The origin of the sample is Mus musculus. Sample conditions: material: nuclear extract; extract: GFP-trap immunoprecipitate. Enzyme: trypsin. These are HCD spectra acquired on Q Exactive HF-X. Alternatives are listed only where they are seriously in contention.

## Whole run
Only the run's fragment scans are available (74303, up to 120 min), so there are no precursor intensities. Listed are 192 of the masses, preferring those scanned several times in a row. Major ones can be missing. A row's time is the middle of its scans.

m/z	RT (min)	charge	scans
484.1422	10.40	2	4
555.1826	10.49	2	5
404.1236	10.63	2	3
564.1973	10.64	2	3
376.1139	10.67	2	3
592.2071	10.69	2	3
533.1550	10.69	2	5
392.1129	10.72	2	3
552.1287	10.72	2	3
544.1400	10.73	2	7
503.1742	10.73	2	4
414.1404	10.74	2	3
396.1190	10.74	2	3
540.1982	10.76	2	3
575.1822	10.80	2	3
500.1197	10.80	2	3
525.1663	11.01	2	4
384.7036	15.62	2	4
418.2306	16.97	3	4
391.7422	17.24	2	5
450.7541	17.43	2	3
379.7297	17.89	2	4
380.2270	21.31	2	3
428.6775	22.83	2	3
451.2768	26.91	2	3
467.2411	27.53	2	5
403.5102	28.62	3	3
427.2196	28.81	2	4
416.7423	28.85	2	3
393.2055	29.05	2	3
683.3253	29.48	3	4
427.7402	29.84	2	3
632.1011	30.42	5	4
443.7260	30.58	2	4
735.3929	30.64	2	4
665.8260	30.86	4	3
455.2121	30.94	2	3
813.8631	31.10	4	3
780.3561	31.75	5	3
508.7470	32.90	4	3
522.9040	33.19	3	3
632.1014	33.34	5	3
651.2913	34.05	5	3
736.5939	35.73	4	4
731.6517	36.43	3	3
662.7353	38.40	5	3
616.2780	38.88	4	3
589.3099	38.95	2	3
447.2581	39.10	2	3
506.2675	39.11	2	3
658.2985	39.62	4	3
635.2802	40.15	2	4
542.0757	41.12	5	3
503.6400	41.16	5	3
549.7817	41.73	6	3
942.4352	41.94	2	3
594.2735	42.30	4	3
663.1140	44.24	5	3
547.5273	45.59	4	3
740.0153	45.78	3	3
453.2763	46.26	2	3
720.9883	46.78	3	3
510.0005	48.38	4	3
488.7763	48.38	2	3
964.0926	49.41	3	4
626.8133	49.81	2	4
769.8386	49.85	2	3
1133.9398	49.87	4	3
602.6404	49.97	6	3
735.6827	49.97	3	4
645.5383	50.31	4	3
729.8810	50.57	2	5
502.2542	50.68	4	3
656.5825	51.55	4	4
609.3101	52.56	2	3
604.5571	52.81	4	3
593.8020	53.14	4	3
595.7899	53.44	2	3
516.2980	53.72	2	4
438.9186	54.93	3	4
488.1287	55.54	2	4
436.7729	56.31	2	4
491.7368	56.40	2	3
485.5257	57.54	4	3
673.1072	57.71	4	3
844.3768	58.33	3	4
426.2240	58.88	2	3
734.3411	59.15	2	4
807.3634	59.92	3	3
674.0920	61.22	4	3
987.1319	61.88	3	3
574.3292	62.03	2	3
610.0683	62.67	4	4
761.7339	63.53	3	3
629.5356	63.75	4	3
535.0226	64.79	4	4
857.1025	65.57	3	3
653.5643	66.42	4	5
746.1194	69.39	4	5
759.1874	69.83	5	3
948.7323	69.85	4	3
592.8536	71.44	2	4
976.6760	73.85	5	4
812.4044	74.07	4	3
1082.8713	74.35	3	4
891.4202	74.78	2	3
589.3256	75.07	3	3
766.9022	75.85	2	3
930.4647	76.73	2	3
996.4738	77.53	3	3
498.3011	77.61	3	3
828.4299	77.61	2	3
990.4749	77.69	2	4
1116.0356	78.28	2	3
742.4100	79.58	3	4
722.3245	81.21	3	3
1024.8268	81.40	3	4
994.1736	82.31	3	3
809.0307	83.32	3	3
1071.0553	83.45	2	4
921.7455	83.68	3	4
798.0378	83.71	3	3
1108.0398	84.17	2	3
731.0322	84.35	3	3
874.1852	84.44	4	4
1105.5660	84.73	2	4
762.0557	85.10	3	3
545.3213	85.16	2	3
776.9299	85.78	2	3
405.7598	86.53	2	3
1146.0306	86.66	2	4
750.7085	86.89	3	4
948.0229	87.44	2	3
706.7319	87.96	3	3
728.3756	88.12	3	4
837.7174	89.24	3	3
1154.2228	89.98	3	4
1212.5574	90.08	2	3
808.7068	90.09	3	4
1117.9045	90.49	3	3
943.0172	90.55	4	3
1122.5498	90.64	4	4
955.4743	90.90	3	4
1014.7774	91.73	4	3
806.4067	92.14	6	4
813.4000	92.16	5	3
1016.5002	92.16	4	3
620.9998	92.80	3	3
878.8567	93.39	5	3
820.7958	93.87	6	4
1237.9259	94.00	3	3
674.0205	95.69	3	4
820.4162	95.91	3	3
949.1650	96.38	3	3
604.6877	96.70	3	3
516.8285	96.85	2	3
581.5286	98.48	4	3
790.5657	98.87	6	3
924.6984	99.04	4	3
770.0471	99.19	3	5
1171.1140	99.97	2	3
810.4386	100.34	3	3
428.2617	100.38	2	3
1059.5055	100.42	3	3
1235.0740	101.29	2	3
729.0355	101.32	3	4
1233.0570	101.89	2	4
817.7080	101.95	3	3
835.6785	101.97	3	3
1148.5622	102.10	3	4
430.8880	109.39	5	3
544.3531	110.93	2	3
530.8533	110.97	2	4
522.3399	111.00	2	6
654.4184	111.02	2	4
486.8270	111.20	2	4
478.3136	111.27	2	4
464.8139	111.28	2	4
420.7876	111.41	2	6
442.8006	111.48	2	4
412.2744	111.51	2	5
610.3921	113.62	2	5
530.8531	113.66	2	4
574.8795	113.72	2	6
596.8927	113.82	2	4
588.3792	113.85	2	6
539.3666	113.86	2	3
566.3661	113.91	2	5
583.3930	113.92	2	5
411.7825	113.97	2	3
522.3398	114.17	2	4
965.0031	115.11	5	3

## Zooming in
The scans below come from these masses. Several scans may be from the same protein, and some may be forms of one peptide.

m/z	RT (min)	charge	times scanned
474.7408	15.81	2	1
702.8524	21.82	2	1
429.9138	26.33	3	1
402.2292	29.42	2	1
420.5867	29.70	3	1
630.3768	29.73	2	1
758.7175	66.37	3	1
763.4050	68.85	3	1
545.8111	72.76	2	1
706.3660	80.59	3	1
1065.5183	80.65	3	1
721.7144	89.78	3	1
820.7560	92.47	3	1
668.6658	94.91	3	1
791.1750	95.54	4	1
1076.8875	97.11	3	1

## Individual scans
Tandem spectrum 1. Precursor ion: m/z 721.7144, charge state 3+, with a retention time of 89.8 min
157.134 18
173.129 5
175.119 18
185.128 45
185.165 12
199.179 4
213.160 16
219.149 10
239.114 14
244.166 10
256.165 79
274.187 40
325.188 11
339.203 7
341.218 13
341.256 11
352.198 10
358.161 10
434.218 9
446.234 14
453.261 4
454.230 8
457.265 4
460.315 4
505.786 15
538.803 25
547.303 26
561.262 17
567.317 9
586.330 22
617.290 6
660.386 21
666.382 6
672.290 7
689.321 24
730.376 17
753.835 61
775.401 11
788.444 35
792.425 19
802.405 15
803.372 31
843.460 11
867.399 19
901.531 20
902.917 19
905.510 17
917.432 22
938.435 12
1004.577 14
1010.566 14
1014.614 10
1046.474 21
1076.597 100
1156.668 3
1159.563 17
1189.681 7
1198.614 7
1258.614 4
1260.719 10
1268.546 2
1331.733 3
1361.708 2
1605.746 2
Candidate: QPIPVQELVLEDLQDGDVR
Confidence: 0.99
Other contenders: none
From: Neuroepithelial cell-transforming gene 1 protein (Net1, Q9Z206)
Peak identities:
- 175.119: y1
- 274.187: y2
- 325.188: internal-PVQ
- 339.203: b3
- 358.161: internal-LED
- 446.234: y4
- 454.230: internal-PVQE
- 561.262: y5
- 567.317: internal-PVQEL
- 666.382: internal-PVQELV
- 672.290: y6-NH3
- 689.321: y6
- 775.401: b7-NH3
- 792.425: b7
- 802.405: y7
- 905.510: b8
- 917.432: y8
- 1004.577: b9
- 1046.474: y9
- 1159.563: y10

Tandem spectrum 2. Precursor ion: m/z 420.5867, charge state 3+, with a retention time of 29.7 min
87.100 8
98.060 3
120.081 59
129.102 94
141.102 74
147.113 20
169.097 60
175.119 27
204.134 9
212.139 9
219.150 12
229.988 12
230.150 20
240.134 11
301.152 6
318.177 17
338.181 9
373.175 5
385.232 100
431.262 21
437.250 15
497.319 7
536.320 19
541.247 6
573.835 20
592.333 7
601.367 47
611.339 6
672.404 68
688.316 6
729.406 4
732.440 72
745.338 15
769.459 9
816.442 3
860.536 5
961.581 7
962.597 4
Candidate: IGQTKPVVVYR
Confidence: 0.99
Other contenders: none
From: Lymphocyte-specific helicase (Hells, Q60848)
Peak identities:
- 175.119: y1
- 338.181: y2
- 437.250: y3
- 536.320: y4
- 573.835: y10++
- 732.440: y6
- 860.536: y7
- 961.581: y8
Likely also present: APAGILNGK [z=2] - y1 147.113, b2 169.097, y2 204.134, b3 240.134, y3 318.177, y4 431.262, y6 601.367, y7 672.404, y8 769.459

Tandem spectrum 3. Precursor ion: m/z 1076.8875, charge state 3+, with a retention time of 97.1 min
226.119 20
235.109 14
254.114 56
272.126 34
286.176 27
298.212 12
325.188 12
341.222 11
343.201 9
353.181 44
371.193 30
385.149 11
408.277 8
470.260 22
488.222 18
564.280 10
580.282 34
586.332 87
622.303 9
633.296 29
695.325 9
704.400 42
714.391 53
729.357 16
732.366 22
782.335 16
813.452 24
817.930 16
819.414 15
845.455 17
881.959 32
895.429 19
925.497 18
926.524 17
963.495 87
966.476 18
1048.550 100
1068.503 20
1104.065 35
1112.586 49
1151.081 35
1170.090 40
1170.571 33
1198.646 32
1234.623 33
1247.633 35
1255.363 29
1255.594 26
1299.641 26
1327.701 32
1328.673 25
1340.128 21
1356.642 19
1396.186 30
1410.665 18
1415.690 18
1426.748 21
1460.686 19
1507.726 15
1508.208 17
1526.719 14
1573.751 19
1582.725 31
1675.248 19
Candidate: TIALNQVEDVRTVLEHYALEDDPLEAFK
Confidence: 0.90
Other contenders: none
From: Mitochondrial import inner membrane translocase subunit TIM50 (Timm50, Q9D880)
Peak identities:
- 286.176: b3
- 580.282: y10-NH3++
- 704.400: y6
- 819.414: y7
- 895.429: y15++
- 966.476: b9-H2O
- 1247.633: y11
- 1410.665: y12
- 1415.690: y24++
- 1507.726: y26++

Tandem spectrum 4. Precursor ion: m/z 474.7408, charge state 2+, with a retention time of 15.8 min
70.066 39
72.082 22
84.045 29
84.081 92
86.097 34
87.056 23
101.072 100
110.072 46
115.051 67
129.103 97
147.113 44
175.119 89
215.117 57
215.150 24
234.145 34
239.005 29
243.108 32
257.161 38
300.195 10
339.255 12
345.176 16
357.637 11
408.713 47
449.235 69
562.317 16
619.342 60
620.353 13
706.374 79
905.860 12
Candidate: GGQSGLSQSK
Confidence: 0.99
Other contenders: none
From: Lymphocyte-specific helicase (Hells, Q60848)
Peak identities:
- 84.045: imm. Q-NH3
- 84.081: imm. K-NH3
- 86.097: imm. L/I
- 87.056: a2
- 101.072: imm. Q
- 115.051: b2
- 129.103: y1-H2O
- 147.113: y1
- 215.117: a3
- 234.145: y2
- 243.108: b3
- 345.176: y3-NH3
- 408.713: y8-H2O++
- 449.235: y4
- 562.317: y5
- 619.342: y6
- 706.374: y7

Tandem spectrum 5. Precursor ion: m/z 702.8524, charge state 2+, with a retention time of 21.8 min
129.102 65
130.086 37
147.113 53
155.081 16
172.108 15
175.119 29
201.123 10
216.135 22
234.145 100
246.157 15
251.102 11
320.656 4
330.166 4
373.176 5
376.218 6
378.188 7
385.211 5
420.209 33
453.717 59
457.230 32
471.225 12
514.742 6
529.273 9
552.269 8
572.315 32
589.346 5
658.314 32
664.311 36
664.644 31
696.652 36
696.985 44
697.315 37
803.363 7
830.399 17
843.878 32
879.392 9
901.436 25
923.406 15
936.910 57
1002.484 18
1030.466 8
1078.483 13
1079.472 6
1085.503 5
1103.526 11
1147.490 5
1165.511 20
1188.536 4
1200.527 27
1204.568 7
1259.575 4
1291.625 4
Candidate: ISTTTAEEPGRDK
Confidence: 0.99
Other contenders: none
From: T-box transcription factor TBX3 (Tbx3, P70324)
Peak identities:
- 129.102: y1-H2O
- 130.086: y1-NH3
- 147.113: y1
- 201.123: b2
- 385.211: b4-H2O
- 552.269: y10++
- 572.315: y5
- 830.399: y7
- 901.436: y8
- 1002.484: y9
- 1103.526: y10
- 1204.568: y11

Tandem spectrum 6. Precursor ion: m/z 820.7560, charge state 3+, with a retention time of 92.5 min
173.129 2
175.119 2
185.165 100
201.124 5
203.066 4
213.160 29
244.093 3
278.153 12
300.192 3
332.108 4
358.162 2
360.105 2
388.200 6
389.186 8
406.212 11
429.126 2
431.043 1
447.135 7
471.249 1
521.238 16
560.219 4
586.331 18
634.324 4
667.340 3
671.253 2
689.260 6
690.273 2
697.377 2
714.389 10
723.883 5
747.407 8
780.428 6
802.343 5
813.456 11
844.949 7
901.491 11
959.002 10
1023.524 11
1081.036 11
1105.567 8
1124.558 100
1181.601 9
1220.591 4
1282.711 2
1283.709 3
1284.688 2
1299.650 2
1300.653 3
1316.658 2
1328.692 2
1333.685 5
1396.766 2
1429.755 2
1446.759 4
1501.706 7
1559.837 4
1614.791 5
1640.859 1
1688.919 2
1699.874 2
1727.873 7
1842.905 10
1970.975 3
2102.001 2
Candidate: VISDEDLELLLDRSDLIDQMK
Confidence: 0.99
Other contenders: none
From: Lymphocyte-specific helicase (Hells, Q60848)
Peak identities:
- 173.129: internal-IS-CO
- 185.165: a2
- 201.124: internal-IS
- 203.066: internal-SD
- 213.160: b2
- 244.093: internal-DQ
- 278.153: y2
- 300.192: b3
- 332.108: internal-SDE
- 358.162: internal-EDL
- 360.105: internal-DED
- 388.200: y3-H2O
- 389.186: y3-NH3
- 406.212: y3
- 447.135: internal-SDED
- 521.238: y4
- 634.324: y5
- 667.340: y11++
- 723.883: y12++
- 747.407: y6
- 780.428: y13++
- 844.949: y14++
- 901.491: y15++
- 959.002: y16++
- 1023.524: y17++
- 1081.036: y18++
- 1105.567: y9
- 1124.558: y19++
- 1220.591: y10
- 1316.658: y11-NH3
- 1333.685: y11
- 1446.759: y12
- 1559.837: y13

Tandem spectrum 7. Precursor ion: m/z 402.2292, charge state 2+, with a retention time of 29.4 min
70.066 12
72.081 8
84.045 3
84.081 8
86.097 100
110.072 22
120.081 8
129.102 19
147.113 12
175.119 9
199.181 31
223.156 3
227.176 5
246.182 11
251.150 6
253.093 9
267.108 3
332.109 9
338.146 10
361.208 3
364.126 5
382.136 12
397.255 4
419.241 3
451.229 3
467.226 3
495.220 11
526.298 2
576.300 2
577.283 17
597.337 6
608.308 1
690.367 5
Candidate: LLSEDVK
Confidence: 0.85
Other contenders: LISEDVK [0.10]
Mass alone cannot separate the I and L versions.
From: Tyrosine-protein phosphatase non-receptor type 2 (Ptpn2, Q06180) (or a close relative)
Peak identities (top candidate):
- 72.081: imm. V
- 84.045: imm. E-H2O
- 84.081: imm. K-NH3
- 86.097: imm. L/I
- 129.102: y1-H2O
- 147.113: y1
- 199.181: a2
- 227.176: b2
- 246.182: y2
- 332.109: internal-SED
- 361.208: y3
- 577.283: y5
- 690.367: y6

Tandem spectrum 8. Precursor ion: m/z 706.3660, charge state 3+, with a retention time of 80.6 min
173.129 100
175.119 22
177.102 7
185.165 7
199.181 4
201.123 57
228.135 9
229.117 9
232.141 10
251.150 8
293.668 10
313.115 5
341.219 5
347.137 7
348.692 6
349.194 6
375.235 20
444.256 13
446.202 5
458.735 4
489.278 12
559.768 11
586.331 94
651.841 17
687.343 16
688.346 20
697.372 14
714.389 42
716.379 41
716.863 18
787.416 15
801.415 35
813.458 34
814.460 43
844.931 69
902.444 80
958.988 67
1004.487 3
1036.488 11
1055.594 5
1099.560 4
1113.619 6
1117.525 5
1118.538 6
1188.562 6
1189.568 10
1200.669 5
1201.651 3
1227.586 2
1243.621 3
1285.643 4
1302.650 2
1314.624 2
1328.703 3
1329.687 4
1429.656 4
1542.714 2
Candidate: SLLDSGLETAQDLRQDLSR
Confidence: 0.99
Other contenders: none
From: Kinesin-like protein KIF14 (Kif14, L0N7N1)
Peak identities:
- 173.129: a2
- 175.119: y1
- 201.123: b2
- 229.117: internal-LD
- 375.235: y3
- 444.256: y7++
- 651.841: y11++
- 801.415: y14++
- 844.931: y15++
- 902.444: y16++
- 958.988: y17++
- 1285.643: y11-NH3

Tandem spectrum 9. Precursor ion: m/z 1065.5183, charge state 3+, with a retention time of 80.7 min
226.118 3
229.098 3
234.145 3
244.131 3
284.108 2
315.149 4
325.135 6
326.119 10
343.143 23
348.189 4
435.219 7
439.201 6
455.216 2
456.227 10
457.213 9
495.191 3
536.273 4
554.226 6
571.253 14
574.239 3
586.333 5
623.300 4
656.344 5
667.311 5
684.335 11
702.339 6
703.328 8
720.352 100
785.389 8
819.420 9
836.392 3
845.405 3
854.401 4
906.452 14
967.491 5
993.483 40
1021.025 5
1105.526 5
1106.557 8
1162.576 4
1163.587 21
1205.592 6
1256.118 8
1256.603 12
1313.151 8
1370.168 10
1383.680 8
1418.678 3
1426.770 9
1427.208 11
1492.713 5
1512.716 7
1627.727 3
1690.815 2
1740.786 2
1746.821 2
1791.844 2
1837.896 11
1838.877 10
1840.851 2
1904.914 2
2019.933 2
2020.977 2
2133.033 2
Candidate: NPMLDLTSLEDKPLDEGYGISSVPSTSNSK
Confidence: 0.99
Other contenders: none
From: a variant or close relative of General transcription factor IIH subunit 1 (Gtf2h1, Q9DBA9)
Peak identities:
- 234.145: y2
- 244.131: internal-DK
- 315.149: a3
- 325.135: b3-H2O
- 326.119: b3-NH3
- 343.143: b3
- 348.189: y3
- 435.219: y4
- 439.201: b4-NH3
- 455.216: internal-PLDE
- 456.227: b4
- 457.213: internal-PMLD
- 536.273: y5
- 554.226: b5-NH3
- 571.253: b5
- 623.300: y6
- 656.344: a6
- 667.311: b6-NH3
- 684.335: b6
- 702.339: y7-H2O
- 703.328: y7-NH3
- 720.352: y7
- 785.389: b7
- 819.420: y8
- 854.401: b8-H2O
- 906.452: y9
- 967.491: b9-H2O
- 993.483: y10
- 1105.526: y21++
- 1106.557: y11
- 1163.587: y12
- 1205.592: y23++
- 1256.118: y24++
- 1370.168: y26++
- 1383.680: y14
- 1512.716: y15
- 1627.727: y16
- 1837.896: y18

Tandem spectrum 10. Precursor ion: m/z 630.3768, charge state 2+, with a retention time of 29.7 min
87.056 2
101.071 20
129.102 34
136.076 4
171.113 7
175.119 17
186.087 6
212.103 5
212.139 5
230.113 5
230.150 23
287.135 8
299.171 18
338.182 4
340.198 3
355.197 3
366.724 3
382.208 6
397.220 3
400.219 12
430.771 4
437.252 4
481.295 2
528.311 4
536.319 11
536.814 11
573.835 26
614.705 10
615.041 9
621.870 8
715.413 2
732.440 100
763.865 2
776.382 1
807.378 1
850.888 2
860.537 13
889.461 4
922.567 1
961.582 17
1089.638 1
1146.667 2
The same neutral mass as scan 2, at another charge and at about the same time. Shared peaks include scan 2's y1, y2, y3, y4, y6, y7, y8 and y10++.
Candidate: IGQTKPVVVYR
Confidence: 0.99
Other contenders: none
From: Lymphocyte-specific helicase (Hells, Q60848)
Peak identities:
- 101.071: imm. Q
- 136.076: imm. Y
- 171.113: b2
- 175.119: y1
- 186.087: internal-GQ
- 212.103: internal-QT-H2O
- 212.139: internal-TK-H2O
- 230.113: internal-QT
- 230.150: internal-TK
- 287.135: internal-GQT
- 299.171: b3
- 338.182: y2
- 366.724: y6++
- 382.208: b4-H2O
- 400.219: b4
- 430.771: y7++
- 437.252: y3
- 481.295: y8++
- 528.311: b5
- 536.319: y4
- 536.814: y9-NH3++
- 573.835: y10++
- 621.870: p-NH3++
- 715.413: y6-NH3
- 732.440: y6
- 860.537: y7
- 922.567: b9
- 961.582: y8
- 1089.638: y9
- 1146.667: y10

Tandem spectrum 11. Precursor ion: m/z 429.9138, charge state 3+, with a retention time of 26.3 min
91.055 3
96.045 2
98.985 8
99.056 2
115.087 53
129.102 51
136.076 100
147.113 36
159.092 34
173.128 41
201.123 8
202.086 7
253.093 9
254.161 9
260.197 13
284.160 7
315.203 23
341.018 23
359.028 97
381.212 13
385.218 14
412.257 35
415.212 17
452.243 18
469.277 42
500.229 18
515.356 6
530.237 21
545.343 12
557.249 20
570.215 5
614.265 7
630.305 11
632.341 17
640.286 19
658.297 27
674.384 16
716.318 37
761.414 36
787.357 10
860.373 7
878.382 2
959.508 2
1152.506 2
Candidate: SIKENSNAAIIK
Confidence: 0.90
Other contenders: none
From: General transcription factor IIH subunit 1 (Gtf2h1, Q9DBA9)
Peak identities:
- 129.102: y1-H2O
- 147.113: y1
- 173.128: a2
- 201.123: b2
- 260.197: y2
- 315.203: y6++
- 515.356: y5
- 959.508: y9
Likely also present: RPMDGTYGPPAK [z=3] - b2 254.161, y4 412.257, y5 469.277, b4 500.229, b5 557.249, y6 632.341, b6 658.297, b8 878.382

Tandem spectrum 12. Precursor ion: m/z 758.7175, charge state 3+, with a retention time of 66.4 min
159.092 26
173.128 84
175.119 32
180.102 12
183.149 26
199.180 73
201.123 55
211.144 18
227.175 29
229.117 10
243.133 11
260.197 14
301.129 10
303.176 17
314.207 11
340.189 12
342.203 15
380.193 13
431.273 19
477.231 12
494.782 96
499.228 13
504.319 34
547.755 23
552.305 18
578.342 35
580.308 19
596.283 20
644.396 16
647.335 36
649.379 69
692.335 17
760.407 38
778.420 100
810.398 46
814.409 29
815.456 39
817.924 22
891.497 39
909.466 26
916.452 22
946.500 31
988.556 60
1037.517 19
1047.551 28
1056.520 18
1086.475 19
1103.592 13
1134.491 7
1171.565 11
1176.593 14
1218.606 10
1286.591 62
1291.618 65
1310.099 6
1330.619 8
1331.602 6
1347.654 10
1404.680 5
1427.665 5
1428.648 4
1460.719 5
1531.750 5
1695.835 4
Candidate: TVLEHYALEDDPLEAFKQR
Confidence: 0.99
Other contenders: none
From: Mitochondrial import inner membrane translocase subunit TIM50 (Timm50, Q9D880)
Peak identities:
- 173.128: a2
- 175.119: y1
- 183.149: internal-PL-CO
- 201.123: b2
- 211.144: internal-PL
- 243.133: internal-LE
- 301.129: internal-HY
- 303.176: y2
- 314.207: b3
- 340.189: internal-PLE
- 380.193: internal-LEH
- 431.273: y3
- 477.231: internal-YALE
- 494.782: y8++
- 578.342: y4
- 580.308: b5
- 649.379: y5
- 760.407: y6-H2O
- 778.420: y6
- 814.409: b7
- 891.497: y7
- 916.452: y15++
- 988.556: y8
- 1037.517: y17++
- 1103.592: y9
- 1171.565: b10
- 1218.606: y10
- 1286.591: b11
- 1330.619: y11-NH3
- 1347.654: y11
Likely also present: IIDETMAQLQDLK [z=2] - b2 227.175, y2 260.197, b3 342.203, y7 815.456, y8 946.500, y9 1047.551, y10 1176.593, y11 1291.618

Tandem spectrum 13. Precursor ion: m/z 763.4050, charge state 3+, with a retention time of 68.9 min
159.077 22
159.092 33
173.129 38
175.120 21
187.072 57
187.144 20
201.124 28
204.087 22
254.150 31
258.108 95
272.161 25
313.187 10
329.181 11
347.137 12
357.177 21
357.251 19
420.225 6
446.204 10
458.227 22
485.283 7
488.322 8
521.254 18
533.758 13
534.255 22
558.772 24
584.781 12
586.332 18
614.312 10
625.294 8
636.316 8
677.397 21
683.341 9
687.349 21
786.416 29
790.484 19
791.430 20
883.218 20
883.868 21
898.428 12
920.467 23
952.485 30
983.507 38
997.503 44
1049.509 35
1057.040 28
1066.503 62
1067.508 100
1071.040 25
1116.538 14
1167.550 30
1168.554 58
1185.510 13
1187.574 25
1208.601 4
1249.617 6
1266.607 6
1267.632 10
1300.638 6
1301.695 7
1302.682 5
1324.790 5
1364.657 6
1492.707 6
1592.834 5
Candidate: LTGLPSKVQDTVEESSESILR
Confidence: 0.99
Other contenders: none
From: Tyrosine-protein phosphatase non-receptor type 2 (Ptpn2, Q06180)
Peak identities:
- 175.120: y1
- 187.144: a2
- 254.150: b3-H2O
- 272.161: b3
- 488.322: y4
- 791.430: y7
- 920.467: y8
- 952.485: y17++
- 1049.509: y9
- 1249.617: y11
- 1364.657: y12
- 1492.707: y13

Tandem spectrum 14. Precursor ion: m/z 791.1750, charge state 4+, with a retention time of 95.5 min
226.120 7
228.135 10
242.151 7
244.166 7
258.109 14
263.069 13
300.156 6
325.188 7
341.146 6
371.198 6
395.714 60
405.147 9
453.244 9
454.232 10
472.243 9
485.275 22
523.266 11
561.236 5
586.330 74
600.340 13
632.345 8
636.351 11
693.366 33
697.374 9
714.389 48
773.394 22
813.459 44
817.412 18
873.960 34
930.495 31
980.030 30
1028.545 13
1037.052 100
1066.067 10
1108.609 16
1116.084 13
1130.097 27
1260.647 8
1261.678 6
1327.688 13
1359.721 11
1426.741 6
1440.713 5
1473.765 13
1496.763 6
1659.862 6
Candidate: IGEATKPDGTVEQIGHILVNWLPGLNAYR
Confidence: 0.99
Other contenders: none
From: Neuroepithelial cell-transforming gene 1 protein (Net1, Q9Z206)
Peak identities:
- 228.135: internal-LN
- 242.151: internal-QI
- 258.109: internal-EQ
- 300.156: b3
- 371.198: b4
- 395.714: y7++
- 453.244: internal-PGLNA
- 454.232: b5-H2O
- 472.243: b5
- 523.266: y4
- 600.340: b6
- 636.351: y5
- 693.366: y6
- 773.394: y7-NH3
- 817.412: b16++
- 873.960: b17++
- 930.495: b18++
- 980.030: b19++
- 1028.545: b20-NH3++
- 1037.052: b20++
- 1130.097: b21++
- 1496.763: b15

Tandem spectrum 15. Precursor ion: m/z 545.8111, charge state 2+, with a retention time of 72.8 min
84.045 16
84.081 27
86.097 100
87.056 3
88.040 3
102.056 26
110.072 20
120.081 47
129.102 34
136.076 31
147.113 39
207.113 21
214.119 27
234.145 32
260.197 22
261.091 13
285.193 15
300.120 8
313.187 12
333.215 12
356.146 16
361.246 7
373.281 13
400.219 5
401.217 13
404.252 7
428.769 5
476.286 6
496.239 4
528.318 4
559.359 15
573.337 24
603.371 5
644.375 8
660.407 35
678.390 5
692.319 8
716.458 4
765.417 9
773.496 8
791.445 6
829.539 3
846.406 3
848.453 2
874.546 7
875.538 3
Candidate: ESTLTWLLK
Confidence: 0.99
Other contenders: none
From: Kinesin-like protein KIF14 (Kif14, L0N7N1)
Peak identities:
- 84.045: imm. E-H2O
- 84.081: imm. K-NH3
- 86.097: imm. L/I
- 102.056: a1
- 129.102: y1-H2O
- 147.113: y1
- 260.197: y2
- 300.120: b3-H2O
- 373.281: y3
- 401.217: internal-LTW
- 428.769: y7-H2O++
- 559.359: y4
- 660.407: y5
- 773.496: y6
- 874.546: y7

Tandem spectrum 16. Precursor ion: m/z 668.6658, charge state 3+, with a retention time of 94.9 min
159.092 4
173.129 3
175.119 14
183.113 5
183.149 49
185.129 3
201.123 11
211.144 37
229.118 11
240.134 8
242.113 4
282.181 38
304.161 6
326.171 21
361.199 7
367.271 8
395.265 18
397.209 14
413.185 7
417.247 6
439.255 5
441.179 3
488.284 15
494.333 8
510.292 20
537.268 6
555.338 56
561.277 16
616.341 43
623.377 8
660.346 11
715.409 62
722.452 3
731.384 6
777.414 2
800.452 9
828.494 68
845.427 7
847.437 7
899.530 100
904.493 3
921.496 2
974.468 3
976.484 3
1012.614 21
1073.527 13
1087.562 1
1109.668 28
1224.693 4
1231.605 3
Candidate: ASTVEWVGSLENAVAEWR
Confidence: 0.90
Other contenders: none
From: Kinesin-like protein KIF14 (Kif14, L0N7N1)
Peak identities:
- 159.092: imm. W
- 175.119: y1
- 242.113: b3-H2O
- 361.199: y2
- 561.277: y4
- 660.346: y5
- 731.384: y6
- 845.427: y7
- 974.468: y8
- 1087.562: y9
- 1231.605: y11
Likely also present: IDPLALVQAIER [z=2] - b2 229.118, y2 304.161, b3 326.171, y3 417.247, b4 439.255, y4 488.284, b5 510.292, y5 616.341, b6 623.377, y6 715.409, y7 828.494, y8 899.530, y9 1012.614, y10 1109.668, y11 1224.693

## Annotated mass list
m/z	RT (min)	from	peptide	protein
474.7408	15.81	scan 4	GGQSGLSQSK	Hells
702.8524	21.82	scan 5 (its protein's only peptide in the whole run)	ISTTTAEEPGRDK	Tbx3 (rests on one peptide)
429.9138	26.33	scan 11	SIKENSNAAIIK	Gtf2h1
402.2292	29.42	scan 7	LLSEDVK	Ptpn2 (or a close relative)
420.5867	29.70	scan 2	IGQTKPVVVYR	Hells
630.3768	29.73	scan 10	IGQTKPVVVYR	Hells
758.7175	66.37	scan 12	TVLEHYALEDDPLEAFKQR	Timm50
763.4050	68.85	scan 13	LTGLPSKVQDTVEESSESILR	Ptpn2
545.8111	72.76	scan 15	ESTLTWLLK	Kif14
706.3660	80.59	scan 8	SLLDSGLETAQDLRQDLSR	Kif14
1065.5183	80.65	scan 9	NPMLDLTSLEDKPLDEGYGISSVPSTSNSK	a variant or close relative of Gtf2h1
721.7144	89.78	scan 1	QPIPVQELVLEDLQDGDVR	Net1
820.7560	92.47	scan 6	VISDEDLELLLDRSDLIDQMK	Hells
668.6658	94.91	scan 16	ASTVEWVGSLENAVAEWR	Kif14
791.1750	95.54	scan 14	IGEATKPDGTVEQIGHILVNWLPGLNAYR	Net1
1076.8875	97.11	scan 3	TIALNQVEDVRTVLEHYALEDDPLEAFK	Timm50

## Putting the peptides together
- Scans 1 and 14: 2 peptides of Neuroepithelial cell-transforming gene 1 protein (Net1, Q9Z206). These scans cover residues 236-264 and 429-447 of its 595 residues.
- Scans 2, 4, 6 and 10: 3 peptides of Lymphocyte-specific helicase (Hells, Q60848). These scans cover residues 694-704, 737-746 and 774-794 of its 821 residues.
- Scans 3 and 12: 2 peptides of Mitochondrial import inner membrane translocase subunit TIM50 (Timm50, Q9D880). These scans cover residues 285-314 of its 353 residues.
- Scans 7 and 13: 2 peptides of Tyrosine-protein phosphatase non-receptor type 2 (Ptpn2, Q06180). These scans cover residues 145-151 and 325-345 of its 406 residues. 1 of the peptides could also come from a close relative.
- Scans 8, 15 and 16: 3 peptides of Kinesin-like protein KIF14 (Kif14, L0N7N1). These scans cover residues 690-698, 1458-1476 and 1489-1506 of its 1674 residues.
- Scans 9 and 11: 2 peptides of General transcription factor IIH subunit 1 (Gtf2h1, Q9DBA9) or of its close relatives.